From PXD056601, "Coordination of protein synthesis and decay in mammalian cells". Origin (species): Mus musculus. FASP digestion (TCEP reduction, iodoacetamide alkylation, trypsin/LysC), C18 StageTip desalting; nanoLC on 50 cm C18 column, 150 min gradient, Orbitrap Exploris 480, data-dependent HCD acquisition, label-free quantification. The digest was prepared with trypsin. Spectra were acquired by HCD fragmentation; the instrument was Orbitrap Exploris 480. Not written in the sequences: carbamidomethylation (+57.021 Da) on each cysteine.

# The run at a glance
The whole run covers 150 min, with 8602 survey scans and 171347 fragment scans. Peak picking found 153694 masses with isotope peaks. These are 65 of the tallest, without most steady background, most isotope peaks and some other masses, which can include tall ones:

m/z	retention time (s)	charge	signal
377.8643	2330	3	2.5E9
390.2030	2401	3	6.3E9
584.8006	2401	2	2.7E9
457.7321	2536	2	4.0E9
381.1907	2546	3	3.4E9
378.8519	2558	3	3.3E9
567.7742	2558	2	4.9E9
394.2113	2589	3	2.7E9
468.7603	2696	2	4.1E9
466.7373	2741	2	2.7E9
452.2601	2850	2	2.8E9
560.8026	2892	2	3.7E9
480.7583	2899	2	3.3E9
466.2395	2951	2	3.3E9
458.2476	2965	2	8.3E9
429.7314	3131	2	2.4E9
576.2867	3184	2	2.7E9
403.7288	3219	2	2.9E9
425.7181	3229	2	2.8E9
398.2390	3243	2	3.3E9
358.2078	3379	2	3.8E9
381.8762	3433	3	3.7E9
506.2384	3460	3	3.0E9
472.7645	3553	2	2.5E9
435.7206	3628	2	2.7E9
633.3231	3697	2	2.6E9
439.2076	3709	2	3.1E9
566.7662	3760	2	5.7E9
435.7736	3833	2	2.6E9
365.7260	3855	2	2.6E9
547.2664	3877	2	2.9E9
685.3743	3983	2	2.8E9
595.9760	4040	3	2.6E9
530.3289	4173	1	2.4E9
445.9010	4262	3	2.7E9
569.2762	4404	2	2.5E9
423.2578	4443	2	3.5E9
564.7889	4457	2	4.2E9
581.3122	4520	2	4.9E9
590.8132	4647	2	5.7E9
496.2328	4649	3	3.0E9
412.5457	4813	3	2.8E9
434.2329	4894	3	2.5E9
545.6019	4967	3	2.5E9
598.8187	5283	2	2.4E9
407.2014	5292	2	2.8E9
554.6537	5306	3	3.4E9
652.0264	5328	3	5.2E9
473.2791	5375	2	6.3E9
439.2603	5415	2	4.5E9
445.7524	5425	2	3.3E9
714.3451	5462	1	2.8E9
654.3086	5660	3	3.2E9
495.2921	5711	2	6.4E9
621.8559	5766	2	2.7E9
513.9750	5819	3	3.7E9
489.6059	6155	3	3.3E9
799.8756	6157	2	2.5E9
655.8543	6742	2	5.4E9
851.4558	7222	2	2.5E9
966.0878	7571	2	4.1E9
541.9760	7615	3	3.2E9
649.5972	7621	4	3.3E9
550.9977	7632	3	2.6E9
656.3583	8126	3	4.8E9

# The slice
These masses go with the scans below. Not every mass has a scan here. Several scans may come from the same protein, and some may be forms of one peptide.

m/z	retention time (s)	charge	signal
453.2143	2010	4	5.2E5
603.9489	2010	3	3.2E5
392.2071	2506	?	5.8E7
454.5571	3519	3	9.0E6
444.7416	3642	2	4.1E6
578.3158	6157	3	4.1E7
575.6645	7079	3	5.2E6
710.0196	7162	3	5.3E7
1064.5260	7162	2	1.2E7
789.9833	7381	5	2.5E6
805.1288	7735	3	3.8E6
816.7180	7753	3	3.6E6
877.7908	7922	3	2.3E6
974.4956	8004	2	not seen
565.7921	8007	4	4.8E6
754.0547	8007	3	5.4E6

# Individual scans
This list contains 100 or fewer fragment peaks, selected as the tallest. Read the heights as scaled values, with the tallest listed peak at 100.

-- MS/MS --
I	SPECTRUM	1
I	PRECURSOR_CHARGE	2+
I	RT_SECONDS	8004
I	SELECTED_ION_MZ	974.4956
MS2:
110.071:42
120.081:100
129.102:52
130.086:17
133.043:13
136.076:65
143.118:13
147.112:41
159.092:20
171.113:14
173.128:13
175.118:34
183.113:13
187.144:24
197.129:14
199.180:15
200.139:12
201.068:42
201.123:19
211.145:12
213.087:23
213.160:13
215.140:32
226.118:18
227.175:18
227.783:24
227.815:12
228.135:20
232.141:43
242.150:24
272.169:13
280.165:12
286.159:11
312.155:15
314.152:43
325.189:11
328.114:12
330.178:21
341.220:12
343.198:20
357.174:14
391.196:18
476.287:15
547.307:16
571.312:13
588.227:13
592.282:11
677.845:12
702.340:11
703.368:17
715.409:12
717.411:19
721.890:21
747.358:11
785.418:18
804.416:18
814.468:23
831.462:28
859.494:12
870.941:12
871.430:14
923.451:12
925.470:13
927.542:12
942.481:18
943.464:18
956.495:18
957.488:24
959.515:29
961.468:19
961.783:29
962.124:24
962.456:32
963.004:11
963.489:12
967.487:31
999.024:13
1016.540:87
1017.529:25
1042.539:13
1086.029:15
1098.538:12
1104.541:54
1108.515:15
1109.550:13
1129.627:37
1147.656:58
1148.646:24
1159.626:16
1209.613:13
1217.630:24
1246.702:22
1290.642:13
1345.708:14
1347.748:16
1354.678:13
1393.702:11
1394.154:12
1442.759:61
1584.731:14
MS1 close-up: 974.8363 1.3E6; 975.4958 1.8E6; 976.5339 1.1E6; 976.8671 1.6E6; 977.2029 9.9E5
Putative IDs:
1) LPDDCTVGYIVEGLLGAR - 90%
Source protein: Beta-1,3-N-acetylglucosaminyltransferase radical fringe (Rfng, O09009)
What each peak is: 136.076 -> imm Y | 1147.656 -> y11+ | 1129.627 -> y11-H2O+ | 175.118 -> y1+ | 814.468 -> y8+ | 1246.702 -> y12+ | 1347.748 -> y13+ | 133.043 -> imm C(cam) | 715.409 -> y7+ | 211.145 -> b2+

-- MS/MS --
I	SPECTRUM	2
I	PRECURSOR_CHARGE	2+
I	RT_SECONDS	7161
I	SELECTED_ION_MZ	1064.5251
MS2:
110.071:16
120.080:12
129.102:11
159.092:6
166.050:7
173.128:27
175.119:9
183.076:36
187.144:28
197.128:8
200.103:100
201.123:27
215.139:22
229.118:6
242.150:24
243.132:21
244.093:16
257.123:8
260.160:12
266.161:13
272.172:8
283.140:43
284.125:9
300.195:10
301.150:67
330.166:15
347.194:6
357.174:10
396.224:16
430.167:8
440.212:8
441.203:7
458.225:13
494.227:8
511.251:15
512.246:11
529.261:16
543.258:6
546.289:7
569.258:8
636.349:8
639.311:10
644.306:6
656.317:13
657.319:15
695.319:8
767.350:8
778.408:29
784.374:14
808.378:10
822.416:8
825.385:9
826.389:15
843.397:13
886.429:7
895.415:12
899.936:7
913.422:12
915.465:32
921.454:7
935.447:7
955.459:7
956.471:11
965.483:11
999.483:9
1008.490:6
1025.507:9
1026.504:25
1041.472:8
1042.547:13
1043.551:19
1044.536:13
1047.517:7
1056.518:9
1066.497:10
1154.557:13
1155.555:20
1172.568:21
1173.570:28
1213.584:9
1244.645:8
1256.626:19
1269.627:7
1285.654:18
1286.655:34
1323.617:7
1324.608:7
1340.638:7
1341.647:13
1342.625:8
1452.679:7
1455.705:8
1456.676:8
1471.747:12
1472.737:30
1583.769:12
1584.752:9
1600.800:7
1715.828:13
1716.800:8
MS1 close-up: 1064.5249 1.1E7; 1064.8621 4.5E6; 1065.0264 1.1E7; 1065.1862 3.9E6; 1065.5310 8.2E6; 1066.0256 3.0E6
Putative IDs:
1) AQTLDQWLEQHKGDFAQL - 99%
Source protein: NmrA-like family domain-containing protein 1 (Nmral1, Q8K2T1)
What each peak is: 200.103 -> b2+ | 301.150 -> b3+ | 283.140 -> b3-H2O+ | 183.076 -> b2-NH3+ | 915.465 -> y8+ | 778.408 -> y7+ | 1173.570 -> y10+ isotope | 187.144 -> internal TL-CO | 201.123 -> internal LD-CO | 1026.504 -> y9-NH3+ | 242.150 -> y2-H2O+ | 215.139 -> internal TL | 243.132 -> y2-NH3+ | 1172.568 -> y10+ | 1285.654 -> y11+ | 244.093 -> internal DQ | 529.261 -> b5+ | 396.224 -> b4-H2O+ | 110.071 -> imm H | 330.166 -> internal TLD | 511.251 -> b5-H2O+ | 657.319 -> b6+ | 1154.557 -> y10-H2O+ | 458.225 -> internal QTLD | 843.397 -> b7+ | 266.161 -> internal HK | 260.160 -> y2+ | 120.080 -> imm F | 357.174 -> internal LDQ | 639.311 -> b6-H2O+ | 284.125 -> b3-NH3+ | 1213.584 -> b10+ | 825.385 -> b7-H2O+ | 1025.507 -> y9-H2O+ | 197.128 -> internal TL-H2O | 159.092 -> imm W | 229.118 -> internal LD | 543.258 -> internal LDQW

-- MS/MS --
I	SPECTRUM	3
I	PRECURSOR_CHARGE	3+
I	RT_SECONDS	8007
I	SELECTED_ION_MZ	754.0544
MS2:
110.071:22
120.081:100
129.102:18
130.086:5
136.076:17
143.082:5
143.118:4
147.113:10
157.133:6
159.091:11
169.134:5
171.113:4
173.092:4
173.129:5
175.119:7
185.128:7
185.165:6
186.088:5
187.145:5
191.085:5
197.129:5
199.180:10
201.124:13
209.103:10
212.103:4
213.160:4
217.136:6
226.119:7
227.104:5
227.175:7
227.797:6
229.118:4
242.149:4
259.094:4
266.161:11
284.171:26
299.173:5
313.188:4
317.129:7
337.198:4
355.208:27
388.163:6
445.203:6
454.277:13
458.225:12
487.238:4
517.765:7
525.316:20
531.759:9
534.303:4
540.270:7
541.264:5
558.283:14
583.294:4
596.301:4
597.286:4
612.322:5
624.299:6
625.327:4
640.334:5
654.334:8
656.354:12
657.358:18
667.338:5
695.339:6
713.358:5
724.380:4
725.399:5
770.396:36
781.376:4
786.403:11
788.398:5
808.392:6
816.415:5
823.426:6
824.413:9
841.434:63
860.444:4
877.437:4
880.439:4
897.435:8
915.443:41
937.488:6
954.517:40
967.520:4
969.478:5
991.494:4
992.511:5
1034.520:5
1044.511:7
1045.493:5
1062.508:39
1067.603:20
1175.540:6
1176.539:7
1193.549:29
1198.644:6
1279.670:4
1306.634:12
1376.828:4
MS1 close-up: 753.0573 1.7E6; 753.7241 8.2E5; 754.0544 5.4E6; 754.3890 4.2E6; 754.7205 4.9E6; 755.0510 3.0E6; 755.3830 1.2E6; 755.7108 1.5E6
Putative IDs:
1) DSNKLVEEFMLLANMAVAHK - 99%
Source protein: DIS3-like exonuclease 2 (Dis3l2, Q8CI75)
What each peak is: 120.081 -> imm F | 841.434 -> y8+ | 915.443 -> b8+ | 954.517 -> y9+ | 1062.508 -> b9+ | 770.396 -> y7+ | 1193.549 -> b10+ | 355.208 -> y3+ | 284.171 -> y2+ | 110.071 -> imm H | 1067.603 -> y10+ | 525.316 -> y5+ | 657.358 -> b6+ | 129.102 -> y1-H2O+ | 558.283 -> b5+ | 201.124 -> internal VE-CO | 454.277 -> y4+ | 656.354 -> y6+ | 458.225 -> b8++ | 1306.634 -> b11+ | 266.161 -> y2-H2O+ | 786.403 -> b7+ | 209.103 -> internal AH | 147.113 -> y1+ | 199.180 -> internal LL-CO | 824.413 -> y8-NH3+ | 531.759 -> b9++ | 897.435 -> b8-H2O+ | 1176.539 -> b10-H2O+ isotope | 227.175 -> internal LL | 185.128 -> internal LA | 540.270 -> b5-H2O+ | 317.129 -> internal ANM | 388.163 -> internal ANMA | 937.488 -> y9-NH3+ | 1175.540 -> b10-H2O+ | 445.203 -> b4+ | 157.133 -> internal LA-CO | 185.165 -> internal LV-CO | 1198.644 -> y11+ | 130.086 -> y1-NH3+ | 1045.493 -> b9-NH3+ | 299.173 -> internal LAN | 541.264 -> b5-NH3+ | 640.334 -> b6-NH3+ | 1034.520 -> a9+ | 186.088 -> internal AN | 259.094 -> internal EE | 337.198 -> y3-H2O+ | 534.303 -> y10++ | 242.149 -> internal AVA | 171.113 -> internal AV | 229.118 -> internal VE | 213.160 -> internal LV | 143.118 -> internal AV-CO

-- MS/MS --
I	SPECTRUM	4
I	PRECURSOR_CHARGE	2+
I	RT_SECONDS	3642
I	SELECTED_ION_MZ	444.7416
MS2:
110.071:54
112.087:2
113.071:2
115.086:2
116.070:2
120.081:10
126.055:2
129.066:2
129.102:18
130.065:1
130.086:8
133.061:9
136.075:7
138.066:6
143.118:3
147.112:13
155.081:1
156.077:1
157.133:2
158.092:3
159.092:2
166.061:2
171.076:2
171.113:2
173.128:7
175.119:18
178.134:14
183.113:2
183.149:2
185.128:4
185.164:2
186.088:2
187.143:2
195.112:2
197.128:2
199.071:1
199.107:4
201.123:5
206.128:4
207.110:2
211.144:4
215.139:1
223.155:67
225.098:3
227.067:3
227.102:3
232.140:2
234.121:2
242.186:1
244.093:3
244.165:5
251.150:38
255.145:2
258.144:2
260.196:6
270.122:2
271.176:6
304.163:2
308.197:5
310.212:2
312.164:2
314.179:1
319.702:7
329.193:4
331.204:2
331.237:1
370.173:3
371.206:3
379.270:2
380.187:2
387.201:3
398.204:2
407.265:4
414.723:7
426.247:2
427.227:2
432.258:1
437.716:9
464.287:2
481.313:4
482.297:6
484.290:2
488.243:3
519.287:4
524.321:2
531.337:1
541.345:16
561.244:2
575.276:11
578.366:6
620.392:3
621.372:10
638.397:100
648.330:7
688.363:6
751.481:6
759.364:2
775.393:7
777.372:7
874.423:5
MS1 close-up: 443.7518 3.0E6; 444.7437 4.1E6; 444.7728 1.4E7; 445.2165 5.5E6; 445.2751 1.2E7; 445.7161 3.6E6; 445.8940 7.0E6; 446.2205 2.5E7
Putative IDs:
1) LSISTPDR - 90%
Source protein: DIS3-like exonuclease 2 (Dis3l2, Q8CI75)
What each peak is: 175.119 -> y1+ | 575.276 -> y5+ | 775.393 -> y7+ | 173.128 -> a2+ | 688.363 -> y6+ | 201.123 -> b2+ | 370.173 -> y3-NH3+ | 387.201 -> y3+ | 158.092 -> y1-NH3+ | 488.243 -> y4+ | 112.087 -> imm R-NH3 | 183.113 -> b2-H2O+

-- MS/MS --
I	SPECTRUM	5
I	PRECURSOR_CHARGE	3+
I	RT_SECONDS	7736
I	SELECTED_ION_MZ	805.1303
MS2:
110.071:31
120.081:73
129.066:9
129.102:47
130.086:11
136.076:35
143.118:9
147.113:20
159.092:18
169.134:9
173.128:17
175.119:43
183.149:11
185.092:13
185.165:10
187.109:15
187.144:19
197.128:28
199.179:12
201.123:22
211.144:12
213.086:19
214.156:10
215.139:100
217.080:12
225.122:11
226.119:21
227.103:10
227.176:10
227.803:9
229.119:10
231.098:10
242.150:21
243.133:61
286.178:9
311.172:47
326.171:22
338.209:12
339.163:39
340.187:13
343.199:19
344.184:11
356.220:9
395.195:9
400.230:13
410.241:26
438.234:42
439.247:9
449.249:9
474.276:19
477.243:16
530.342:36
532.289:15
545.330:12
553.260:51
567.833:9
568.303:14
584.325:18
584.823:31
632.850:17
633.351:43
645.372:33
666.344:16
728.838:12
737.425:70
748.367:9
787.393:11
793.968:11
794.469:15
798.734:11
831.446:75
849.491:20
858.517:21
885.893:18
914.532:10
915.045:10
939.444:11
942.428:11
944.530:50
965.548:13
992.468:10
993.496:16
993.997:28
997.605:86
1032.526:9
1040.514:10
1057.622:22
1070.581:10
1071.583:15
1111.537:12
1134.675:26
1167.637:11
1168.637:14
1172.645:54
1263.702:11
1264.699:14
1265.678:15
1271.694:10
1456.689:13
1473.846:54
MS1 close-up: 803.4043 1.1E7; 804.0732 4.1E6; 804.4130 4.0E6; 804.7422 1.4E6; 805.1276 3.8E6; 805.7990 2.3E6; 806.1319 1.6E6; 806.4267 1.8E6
Putative IDs:
1) EILETIQLPLEHPELLSLGLR - 99%
Source protein: Peroxisomal ATPase PEX6 (Pex6, Q99LC9)
What each peak is: 215.139 -> a2+ | 997.605 -> y9+ | 737.425 -> y13++ | 243.133 -> b2+ | 1473.846 -> y13+ | 175.119 -> y1+ | 110.071 -> imm H | 1134.675 -> y10+ | 326.171 -> internal LET-H2O | 849.491 -> y15-NH3++ | 343.199 -> internal TIQ | 477.243 -> internal PLEH | 794.469 -> y14++ isotope | 1264.699 -> y11+ isotope | 568.303 -> b5-H2O+ | 340.187 -> internal PLE | 545.330 -> y5+ | 338.209 -> b3-H2O+ | 344.184 -> internal LET | 793.968 -> y14++ | 1263.702 -> y11+ | 225.122 -> b2-H2O+ | 914.532 -> y16++ | 567.833 -> y10++ | 356.220 -> b3+

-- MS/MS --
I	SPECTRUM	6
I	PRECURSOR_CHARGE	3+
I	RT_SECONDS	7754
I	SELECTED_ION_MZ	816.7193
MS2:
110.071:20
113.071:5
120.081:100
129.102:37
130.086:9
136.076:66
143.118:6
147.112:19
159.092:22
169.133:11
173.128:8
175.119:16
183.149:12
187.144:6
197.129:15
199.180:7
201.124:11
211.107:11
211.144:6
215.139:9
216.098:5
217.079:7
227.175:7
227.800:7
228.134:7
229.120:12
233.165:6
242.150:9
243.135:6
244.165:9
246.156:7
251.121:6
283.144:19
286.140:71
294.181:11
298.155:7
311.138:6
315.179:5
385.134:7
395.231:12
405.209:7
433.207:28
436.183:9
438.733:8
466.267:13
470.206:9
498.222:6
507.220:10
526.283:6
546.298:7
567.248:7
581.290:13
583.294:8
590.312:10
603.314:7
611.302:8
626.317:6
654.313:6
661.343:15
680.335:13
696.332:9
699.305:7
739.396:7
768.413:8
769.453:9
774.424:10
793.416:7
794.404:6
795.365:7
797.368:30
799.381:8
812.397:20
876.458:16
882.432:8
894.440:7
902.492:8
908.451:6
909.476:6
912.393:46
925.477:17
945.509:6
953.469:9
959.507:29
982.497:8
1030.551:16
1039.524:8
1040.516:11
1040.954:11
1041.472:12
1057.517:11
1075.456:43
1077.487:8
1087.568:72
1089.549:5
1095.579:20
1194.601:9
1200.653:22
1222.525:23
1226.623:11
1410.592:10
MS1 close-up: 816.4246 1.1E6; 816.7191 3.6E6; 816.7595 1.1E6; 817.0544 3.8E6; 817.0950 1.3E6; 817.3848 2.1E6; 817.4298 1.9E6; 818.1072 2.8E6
Putative IDs:
1) WKGPDDLLLGMFYDTDDATFK - 99%
Source protein: CD302 antigen (Cd302, Q9DCG2)
What each peak is: 120.081 -> imm F | 136.076 -> imm Y | 912.393 -> y8+ | 1075.456 -> y9+ | 129.102 -> y1-H2O+ | 797.368 -> y7+ | 1222.525 -> y10+ | 159.092 -> imm W | 812.397 -> b7+ | 1095.579 -> b10+ | 147.112 -> y1+ | 925.477 -> b8+ | 466.267 -> y4+ | 581.290 -> y5+ | 395.231 -> y3+ | 294.181 -> y2+ | 1226.623 -> b11+ | 1410.592 -> y12+ | 130.086 -> y1-NH3+ | 696.332 -> y6+ | 795.365 -> b7-NH3+ | 567.248 -> b5-NH3+ | 385.134 -> internal GPDD | 699.305 -> b6+ | 298.155 -> b2-NH3+ | 908.451 -> b8-NH3+ | 315.179 -> b2+

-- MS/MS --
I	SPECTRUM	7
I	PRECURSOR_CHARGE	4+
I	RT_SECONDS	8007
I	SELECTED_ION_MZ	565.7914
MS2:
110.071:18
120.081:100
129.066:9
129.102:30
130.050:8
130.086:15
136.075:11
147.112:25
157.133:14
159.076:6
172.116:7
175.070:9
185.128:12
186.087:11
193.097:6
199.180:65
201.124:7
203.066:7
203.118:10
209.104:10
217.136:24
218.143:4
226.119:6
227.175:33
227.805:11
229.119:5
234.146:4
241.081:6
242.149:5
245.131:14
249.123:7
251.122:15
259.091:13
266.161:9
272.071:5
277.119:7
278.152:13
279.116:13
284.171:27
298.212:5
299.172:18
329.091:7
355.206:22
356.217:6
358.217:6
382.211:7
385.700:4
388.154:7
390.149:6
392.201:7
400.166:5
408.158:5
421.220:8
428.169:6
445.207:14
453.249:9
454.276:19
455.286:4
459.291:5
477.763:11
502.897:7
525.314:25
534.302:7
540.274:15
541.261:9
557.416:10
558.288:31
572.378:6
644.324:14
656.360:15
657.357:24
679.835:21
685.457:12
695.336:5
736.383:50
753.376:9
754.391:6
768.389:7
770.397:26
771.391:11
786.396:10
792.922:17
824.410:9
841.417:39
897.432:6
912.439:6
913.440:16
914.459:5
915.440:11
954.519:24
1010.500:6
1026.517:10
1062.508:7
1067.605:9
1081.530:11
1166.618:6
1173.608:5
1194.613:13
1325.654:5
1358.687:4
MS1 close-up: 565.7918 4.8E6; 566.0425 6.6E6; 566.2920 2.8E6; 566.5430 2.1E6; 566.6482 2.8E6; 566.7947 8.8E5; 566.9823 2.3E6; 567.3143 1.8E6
The same neutral mass as scan 3, at another charge and at about the same time. Recurring here: scan 3's y3+, y4+, y5+, y6+, y7+, y9+, y10+ and y10++.
Putative IDs:
1) DSNKLVEEFMLLANMAVAHK - 99%
Source protein: DIS3-like exonuclease 2 (Dis3l2, Q8CI75)
What each peak is: 120.081 -> imm F | 199.180 -> internal LL-CO | 227.175 -> internal LL | 558.288 -> b5+ | 129.102 -> y1-H2O+ | 284.171 -> y2+ | 770.397 -> y7+ | 147.112 -> y1+ | 525.314 -> y5+ | 954.519 -> y9+ | 657.357 -> b6+ | 217.136 -> internal ML-CO | 355.206 -> y3+ | 454.276 -> y4+ | 110.071 -> imm H | 299.172 -> internal LAN | 130.086 -> y1-NH3+ | 540.274 -> b5-H2O+ | 251.122 -> internal FM-CO | 656.360 -> y6+ | 157.133 -> internal LA-CO | 245.131 -> internal ML | 445.207 -> b4+ | 279.116 -> internal FM | 259.091 -> internal EE | 185.128 -> internal LA | 915.440 -> b8+ | 477.763 -> y9++ | 186.087 -> internal AN | 786.396 -> b7+ | 209.104 -> internal AH | 1067.605 -> y10+ | 753.376 -> y7-NH3+ | 824.410 -> y8-NH3+ | 266.161 -> y2-H2O+ | 175.070 -> a2+ | 541.261 -> b5-NH3+ | 421.220 -> y8++ | 534.302 -> y10++ | 249.123 -> internal EF-CO | 203.066 -> b2+ | 768.389 -> b7-H2O+ | 277.119 -> internal EF | 392.201 -> internal FML | 201.124 -> internal VE-CO | 1062.508 -> b9+ | 390.149 -> internal EFM-H2O | 241.081 -> internal EE-H2O | 897.432 -> b8-H2O+ | 358.217 -> internal MLL | 229.119 -> internal VE | 242.149 -> internal AVA | 298.212 -> internal LLA | 408.158 -> internal EFM | 385.700 -> y7++

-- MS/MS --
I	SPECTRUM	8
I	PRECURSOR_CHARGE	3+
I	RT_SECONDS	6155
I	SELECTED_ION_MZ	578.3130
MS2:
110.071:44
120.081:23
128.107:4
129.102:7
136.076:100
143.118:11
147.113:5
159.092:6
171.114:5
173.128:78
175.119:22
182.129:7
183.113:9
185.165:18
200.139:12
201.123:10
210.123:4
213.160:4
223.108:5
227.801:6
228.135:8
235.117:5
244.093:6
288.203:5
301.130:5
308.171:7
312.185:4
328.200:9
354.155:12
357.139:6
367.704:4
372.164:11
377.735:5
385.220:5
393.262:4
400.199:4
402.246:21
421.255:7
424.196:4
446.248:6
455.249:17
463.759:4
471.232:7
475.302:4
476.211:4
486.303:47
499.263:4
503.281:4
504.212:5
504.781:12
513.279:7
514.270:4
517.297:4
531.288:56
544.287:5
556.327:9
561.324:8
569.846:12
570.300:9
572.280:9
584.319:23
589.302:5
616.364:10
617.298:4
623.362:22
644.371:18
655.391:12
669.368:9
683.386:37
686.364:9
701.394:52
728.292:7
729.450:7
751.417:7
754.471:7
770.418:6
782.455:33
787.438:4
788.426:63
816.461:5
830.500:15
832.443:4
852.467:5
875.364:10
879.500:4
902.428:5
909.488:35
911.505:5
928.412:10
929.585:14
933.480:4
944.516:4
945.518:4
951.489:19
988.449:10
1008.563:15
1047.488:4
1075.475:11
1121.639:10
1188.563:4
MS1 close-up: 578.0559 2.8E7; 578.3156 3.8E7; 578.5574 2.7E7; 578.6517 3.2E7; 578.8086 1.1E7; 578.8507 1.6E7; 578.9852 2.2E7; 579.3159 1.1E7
Putative IDs:
1) LGLHYVVYSGLENIR - 90%
Source protein: NmrA-like family domain-containing protein 1 (Nmral1, Q8K2T1)
What each peak is: 136.076 -> imm Y | 788.426 -> y7+ | 531.288 -> y4+ | 701.394 -> y6+ | 110.071 -> imm H | 683.386 -> b6+ | 782.455 -> b7+ | 584.319 -> b5+ | 175.119 -> y1+ | 402.246 -> y3+ | 951.489 -> y8+ | 644.371 -> y5+ | 655.391 -> a6+ | 200.139 -> internal NI-CO | 143.118 -> a2+ | 556.327 -> a5+ | 228.135 -> internal NI | 471.232 -> internal GLHY | 421.255 -> b4+ | 308.171 -> internal GLH | 513.279 -> y4-H2O+ | 770.418 -> y7-H2O+ | 244.093 -> internal EN | 288.203 -> y2+ | 385.220 -> y3-NH3+ | 171.114 -> b2+ | 301.130 -> internal HY | 400.199 -> internal HYV | 945.518 -> b8+ | 499.263 -> internal HYVV | 933.480 -> y8-H2O+ | 393.262 -> a4+
Probably mixed in: SISFHPSGDFILVGTQHPTLR, 4+, precursor 578.06. Ions: 201.123 -> b2+ | 486.303 -> y4+ | 572.280 -> b5+ | 623.362 -> y5+ | 751.417 -> y6+ | 852.467 -> y7+ | 909.488 -> y8+ | 928.412 -> b9+ | 1008.563 -> y9+ | 1121.639 -> y10+ | 1188.563 -> b11+

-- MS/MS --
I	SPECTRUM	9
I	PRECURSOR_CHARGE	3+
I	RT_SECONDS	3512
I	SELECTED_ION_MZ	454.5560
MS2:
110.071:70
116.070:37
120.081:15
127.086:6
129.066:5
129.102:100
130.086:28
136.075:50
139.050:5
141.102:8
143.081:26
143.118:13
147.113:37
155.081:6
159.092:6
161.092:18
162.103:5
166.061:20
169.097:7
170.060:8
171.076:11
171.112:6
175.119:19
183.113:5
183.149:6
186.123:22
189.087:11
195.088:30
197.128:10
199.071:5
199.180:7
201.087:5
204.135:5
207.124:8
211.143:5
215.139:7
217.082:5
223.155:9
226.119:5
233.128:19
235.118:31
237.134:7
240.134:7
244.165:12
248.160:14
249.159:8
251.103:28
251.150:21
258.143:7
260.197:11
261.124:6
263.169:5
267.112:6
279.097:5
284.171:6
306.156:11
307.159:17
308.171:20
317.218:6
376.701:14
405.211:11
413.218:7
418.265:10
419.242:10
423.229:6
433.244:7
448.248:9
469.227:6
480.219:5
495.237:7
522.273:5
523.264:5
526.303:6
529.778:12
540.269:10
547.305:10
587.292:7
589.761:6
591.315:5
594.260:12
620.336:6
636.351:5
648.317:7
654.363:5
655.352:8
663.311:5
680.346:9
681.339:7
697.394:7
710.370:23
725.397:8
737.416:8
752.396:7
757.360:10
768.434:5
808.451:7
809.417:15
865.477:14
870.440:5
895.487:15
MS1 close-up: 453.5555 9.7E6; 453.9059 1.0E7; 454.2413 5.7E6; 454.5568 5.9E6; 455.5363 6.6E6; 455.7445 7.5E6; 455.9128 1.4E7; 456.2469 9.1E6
Putative IDs:
1) STDYGKYEGLTK - 99%
Source protein: Exocyst complex component 1 (Exoc1, Q8R3S6)
What each peak is: 129.102 -> y1-H2O+ | 136.075 -> imm Y | 116.070 -> y2-NH3++ | 147.113 -> y1+ | 130.086 -> y1-NH3+ | 710.370 -> y6+ | 161.092 -> a2+ | 895.487 -> y8+ | 248.160 -> y2+ | 529.778 -> y9++ | 189.087 -> b2+ | 171.076 -> b2-H2O+ | 418.265 -> y4+ | 547.305 -> y5+ | 448.248 -> y8++ | 587.292 -> y10++

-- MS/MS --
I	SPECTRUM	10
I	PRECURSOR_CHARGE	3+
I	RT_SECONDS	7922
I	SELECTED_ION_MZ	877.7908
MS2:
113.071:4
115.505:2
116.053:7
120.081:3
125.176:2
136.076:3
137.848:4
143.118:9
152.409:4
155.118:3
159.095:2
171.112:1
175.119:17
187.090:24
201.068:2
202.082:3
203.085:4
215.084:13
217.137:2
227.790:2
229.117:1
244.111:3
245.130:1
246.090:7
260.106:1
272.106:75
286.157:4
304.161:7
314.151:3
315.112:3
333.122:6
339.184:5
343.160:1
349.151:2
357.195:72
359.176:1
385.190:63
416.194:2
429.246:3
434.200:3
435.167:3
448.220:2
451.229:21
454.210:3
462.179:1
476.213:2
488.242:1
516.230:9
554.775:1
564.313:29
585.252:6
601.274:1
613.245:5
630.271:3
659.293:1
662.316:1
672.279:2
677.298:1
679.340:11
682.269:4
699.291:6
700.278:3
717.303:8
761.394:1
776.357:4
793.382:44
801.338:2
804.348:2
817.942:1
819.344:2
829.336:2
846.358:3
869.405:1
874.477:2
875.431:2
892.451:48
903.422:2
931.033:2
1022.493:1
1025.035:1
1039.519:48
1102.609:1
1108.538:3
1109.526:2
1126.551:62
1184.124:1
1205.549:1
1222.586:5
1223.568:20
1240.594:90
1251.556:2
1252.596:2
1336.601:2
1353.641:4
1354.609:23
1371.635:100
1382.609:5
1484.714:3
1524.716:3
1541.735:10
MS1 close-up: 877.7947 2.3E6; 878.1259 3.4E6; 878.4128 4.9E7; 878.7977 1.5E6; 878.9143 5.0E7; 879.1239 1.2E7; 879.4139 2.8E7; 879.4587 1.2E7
Putative IDs:
1) YTYEDVLLLSQFIRPYGGMLPR - 75%
2) PVSADGNYRPLAKTRQQNISMQR picked at isotope +1 - 5%
The evidence is split between these peptides.
Source protein: Large ribosomal subunit protein mL66 (Mrps18a, Q99N85), if the peptide is right
What each peak is under the best match: 175.119 -> y1+ | 120.081 -> imm F | 136.076 -> imm Y | 874.477 -> y15++ | 931.033 -> y16++ | 761.394 -> y13++ | 1102.609 -> y19++ | 1184.124 -> y20++ | 817.942 -> y14++

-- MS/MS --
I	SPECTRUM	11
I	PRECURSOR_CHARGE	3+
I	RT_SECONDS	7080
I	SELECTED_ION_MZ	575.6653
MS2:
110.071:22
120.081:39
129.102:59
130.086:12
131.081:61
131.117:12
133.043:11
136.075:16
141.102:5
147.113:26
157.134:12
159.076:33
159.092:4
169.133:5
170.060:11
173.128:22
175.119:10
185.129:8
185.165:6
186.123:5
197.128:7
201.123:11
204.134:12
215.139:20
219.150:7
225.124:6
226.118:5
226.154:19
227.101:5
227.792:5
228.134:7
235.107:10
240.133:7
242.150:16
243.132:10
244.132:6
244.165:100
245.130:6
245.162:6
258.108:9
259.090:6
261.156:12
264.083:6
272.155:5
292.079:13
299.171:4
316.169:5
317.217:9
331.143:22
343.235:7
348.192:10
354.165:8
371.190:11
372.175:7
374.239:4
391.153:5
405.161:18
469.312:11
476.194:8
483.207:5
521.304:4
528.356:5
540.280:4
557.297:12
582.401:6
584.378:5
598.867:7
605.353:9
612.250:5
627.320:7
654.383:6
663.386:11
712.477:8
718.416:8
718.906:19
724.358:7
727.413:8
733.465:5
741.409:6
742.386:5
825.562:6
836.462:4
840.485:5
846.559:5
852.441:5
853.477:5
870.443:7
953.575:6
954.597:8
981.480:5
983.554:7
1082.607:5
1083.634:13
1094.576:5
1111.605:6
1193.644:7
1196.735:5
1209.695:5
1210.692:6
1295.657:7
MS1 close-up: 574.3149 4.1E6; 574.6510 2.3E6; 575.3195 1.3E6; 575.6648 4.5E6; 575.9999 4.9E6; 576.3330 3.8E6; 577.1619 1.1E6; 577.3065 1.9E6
Putative IDs:
1) SALQELEELKQIVPK - 99%
Source protein: Cell division cycle protein 27 homolog (Cdc27, A2A6Q5)
What each peak is: 244.165 -> y2+ | 131.081 -> a2+ | 129.102 -> y1-H2O+ | 159.076 -> b2+ | 147.113 -> y1+ | 718.906 -> y12-NH3++ | 226.154 -> y2-H2O+ | 1083.634 -> y9+ | 130.086 -> y1-NH3+ | 469.312 -> internal KQIV | 663.386 -> y11++ | 371.190 -> internal LQE | 718.416 -> y12-H2O++ | 954.597 -> y8+ | 354.165 -> internal ELE-H2O | 712.477 -> y6+ | 727.413 -> y12++ | 372.175 -> internal ELE | 598.867 -> y10++ | 343.235 -> y3+ | 741.409 -> b13++ | 825.562 -> y7+ | 654.383 -> y11-H2O++ | 1196.735 -> y10+ | 584.378 -> y5+

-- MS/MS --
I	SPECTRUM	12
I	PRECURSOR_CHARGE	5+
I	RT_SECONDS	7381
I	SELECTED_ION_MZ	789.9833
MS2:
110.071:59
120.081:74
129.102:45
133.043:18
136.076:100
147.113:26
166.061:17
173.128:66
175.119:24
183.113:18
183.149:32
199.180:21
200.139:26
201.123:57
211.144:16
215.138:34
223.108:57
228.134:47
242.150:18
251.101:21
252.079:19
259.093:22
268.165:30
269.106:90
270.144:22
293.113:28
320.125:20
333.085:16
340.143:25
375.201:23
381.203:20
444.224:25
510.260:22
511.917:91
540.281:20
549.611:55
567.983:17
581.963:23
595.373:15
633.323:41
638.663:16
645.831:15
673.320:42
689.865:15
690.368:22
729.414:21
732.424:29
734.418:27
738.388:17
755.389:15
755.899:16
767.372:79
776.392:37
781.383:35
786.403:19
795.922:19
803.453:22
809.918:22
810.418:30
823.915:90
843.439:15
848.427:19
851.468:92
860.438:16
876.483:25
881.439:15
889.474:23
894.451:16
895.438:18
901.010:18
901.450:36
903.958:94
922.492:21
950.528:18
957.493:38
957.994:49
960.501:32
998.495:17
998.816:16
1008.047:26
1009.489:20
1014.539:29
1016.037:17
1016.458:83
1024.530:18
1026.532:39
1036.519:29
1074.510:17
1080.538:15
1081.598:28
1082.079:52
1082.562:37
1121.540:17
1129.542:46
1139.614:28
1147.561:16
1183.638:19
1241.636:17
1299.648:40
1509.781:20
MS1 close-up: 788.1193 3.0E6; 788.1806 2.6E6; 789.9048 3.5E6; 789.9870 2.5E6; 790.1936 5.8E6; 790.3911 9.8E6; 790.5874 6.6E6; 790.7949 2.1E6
Putative IDs:
1) LSSYEEMLQSVKEQMDQISESNHLIHLSNTNNVK - 90%
Source protein: Exocyst complex component 1 (Exoc1, Q8R3S6)
What each peak is: 136.076 -> imm Y | 903.958 -> y16++ | 767.372 -> y33^5 | 173.128 -> a2+ | 110.071 -> imm H | 201.123 -> b2+ | 129.102 -> y1-H2O+ | 1026.532 -> y9+ | 776.392 -> y7+ | 960.501 -> y17++ | 1139.614 -> y10+ | 147.113 -> y1+ | 889.474 -> y8+ | 270.144 -> b3-H2O+ | 795.922 -> y14++ | 895.438 -> y16-NH3++ | 1024.530 -> y18++ | 183.113 -> b2-H2O+ | 998.495 -> y26+++ | 860.438 -> y15++ | 1147.561 -> y20++

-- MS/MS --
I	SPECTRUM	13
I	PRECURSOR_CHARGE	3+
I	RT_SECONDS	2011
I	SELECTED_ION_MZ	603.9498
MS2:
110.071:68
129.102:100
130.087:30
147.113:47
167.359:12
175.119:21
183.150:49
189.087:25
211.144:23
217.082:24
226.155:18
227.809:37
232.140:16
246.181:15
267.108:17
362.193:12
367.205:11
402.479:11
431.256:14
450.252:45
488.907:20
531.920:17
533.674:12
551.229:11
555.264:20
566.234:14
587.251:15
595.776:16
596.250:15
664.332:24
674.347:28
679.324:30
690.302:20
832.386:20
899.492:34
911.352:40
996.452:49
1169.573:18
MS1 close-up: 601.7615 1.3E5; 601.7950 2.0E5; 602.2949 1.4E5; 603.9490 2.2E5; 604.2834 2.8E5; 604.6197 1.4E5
Putative IDs:
1) TDEHGNQEPKQDANVK - 90%
Source protein: Zinc finger protein 281 (Znf281, Q99LI5)
What each peak is: 129.102 -> y1-H2O+ | 110.071 -> imm H | 147.113 -> y1+ | 450.252 -> y8++ | 911.352 -> b8+ | 899.492 -> y8+ | 130.087 -> y1-NH3+ | 674.347 -> y6+ | 189.087 -> a2+ | 664.332 -> y12++ | 217.082 -> b2+ | 690.302 -> b12++ | 226.155 -> internal PK | 267.108 -> internal EH | 246.181 -> y2+ | 431.256 -> y4+

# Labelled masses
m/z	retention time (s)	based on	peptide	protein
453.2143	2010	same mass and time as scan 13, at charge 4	TDEHGNQEPKQDANVK	Znf281
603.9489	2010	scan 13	TDEHGNQEPKQDANVK	Znf281
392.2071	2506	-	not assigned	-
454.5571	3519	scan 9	STDYGKYEGLTK	Exoc1
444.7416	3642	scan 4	LSISTPDR	Dis3l2
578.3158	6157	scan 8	LGLHYVVYSGLENIR	Nmral1
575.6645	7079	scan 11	SALQELEELKQIVPK	Cdc27
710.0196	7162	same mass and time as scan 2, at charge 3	AQTLDQWLEQHKGDFAQL	Nmral1
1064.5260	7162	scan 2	AQTLDQWLEQHKGDFAQL	Nmral1
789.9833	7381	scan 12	LSSYEEMLQSVKEQMDQISESNHLIHLSNTNNVK	Exoc1
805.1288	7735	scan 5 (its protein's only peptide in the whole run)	EILETIQLPLEHPELLSLGLR	Pex6 (rests on one peptide)
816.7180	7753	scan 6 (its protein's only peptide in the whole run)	WKGPDDLLLGMFYDTDDATFK	Cd302 (rests on one peptide)
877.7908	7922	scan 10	YTYEDVLLLSQFIRPYGGMLPR (uncertain)	Mrps18a, if the peptide is right
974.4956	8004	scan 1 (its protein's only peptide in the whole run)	LPDDCTVGYIVEGLLGAR	Rfng (rests on one peptide)
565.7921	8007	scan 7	DSNKLVEEFMLLANMAVAHK	Dis3l2
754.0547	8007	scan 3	DSNKLVEEFMLLANMAVAHK	Dis3l2

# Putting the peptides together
- Scans 2 and 8: 2 peptides of NmrA-like family domain-containing protein 1 (Nmral1, Q8K2T1). These scans cover residues 114-128 and 292-309 of its 309 residues.
- Scans 3, 4 and 7: 2 peptides of DIS3-like exonuclease 2 (Dis3l2, Q8CI75). These scans cover residues 191-198 and 575-594 of its 870 residues.
- Scans 9 and 12: 2 peptides of Exocyst complex component 1 (Exoc1, Q8R3S6). These scans cover residues 235-268 and 397-408 of its 894 residues.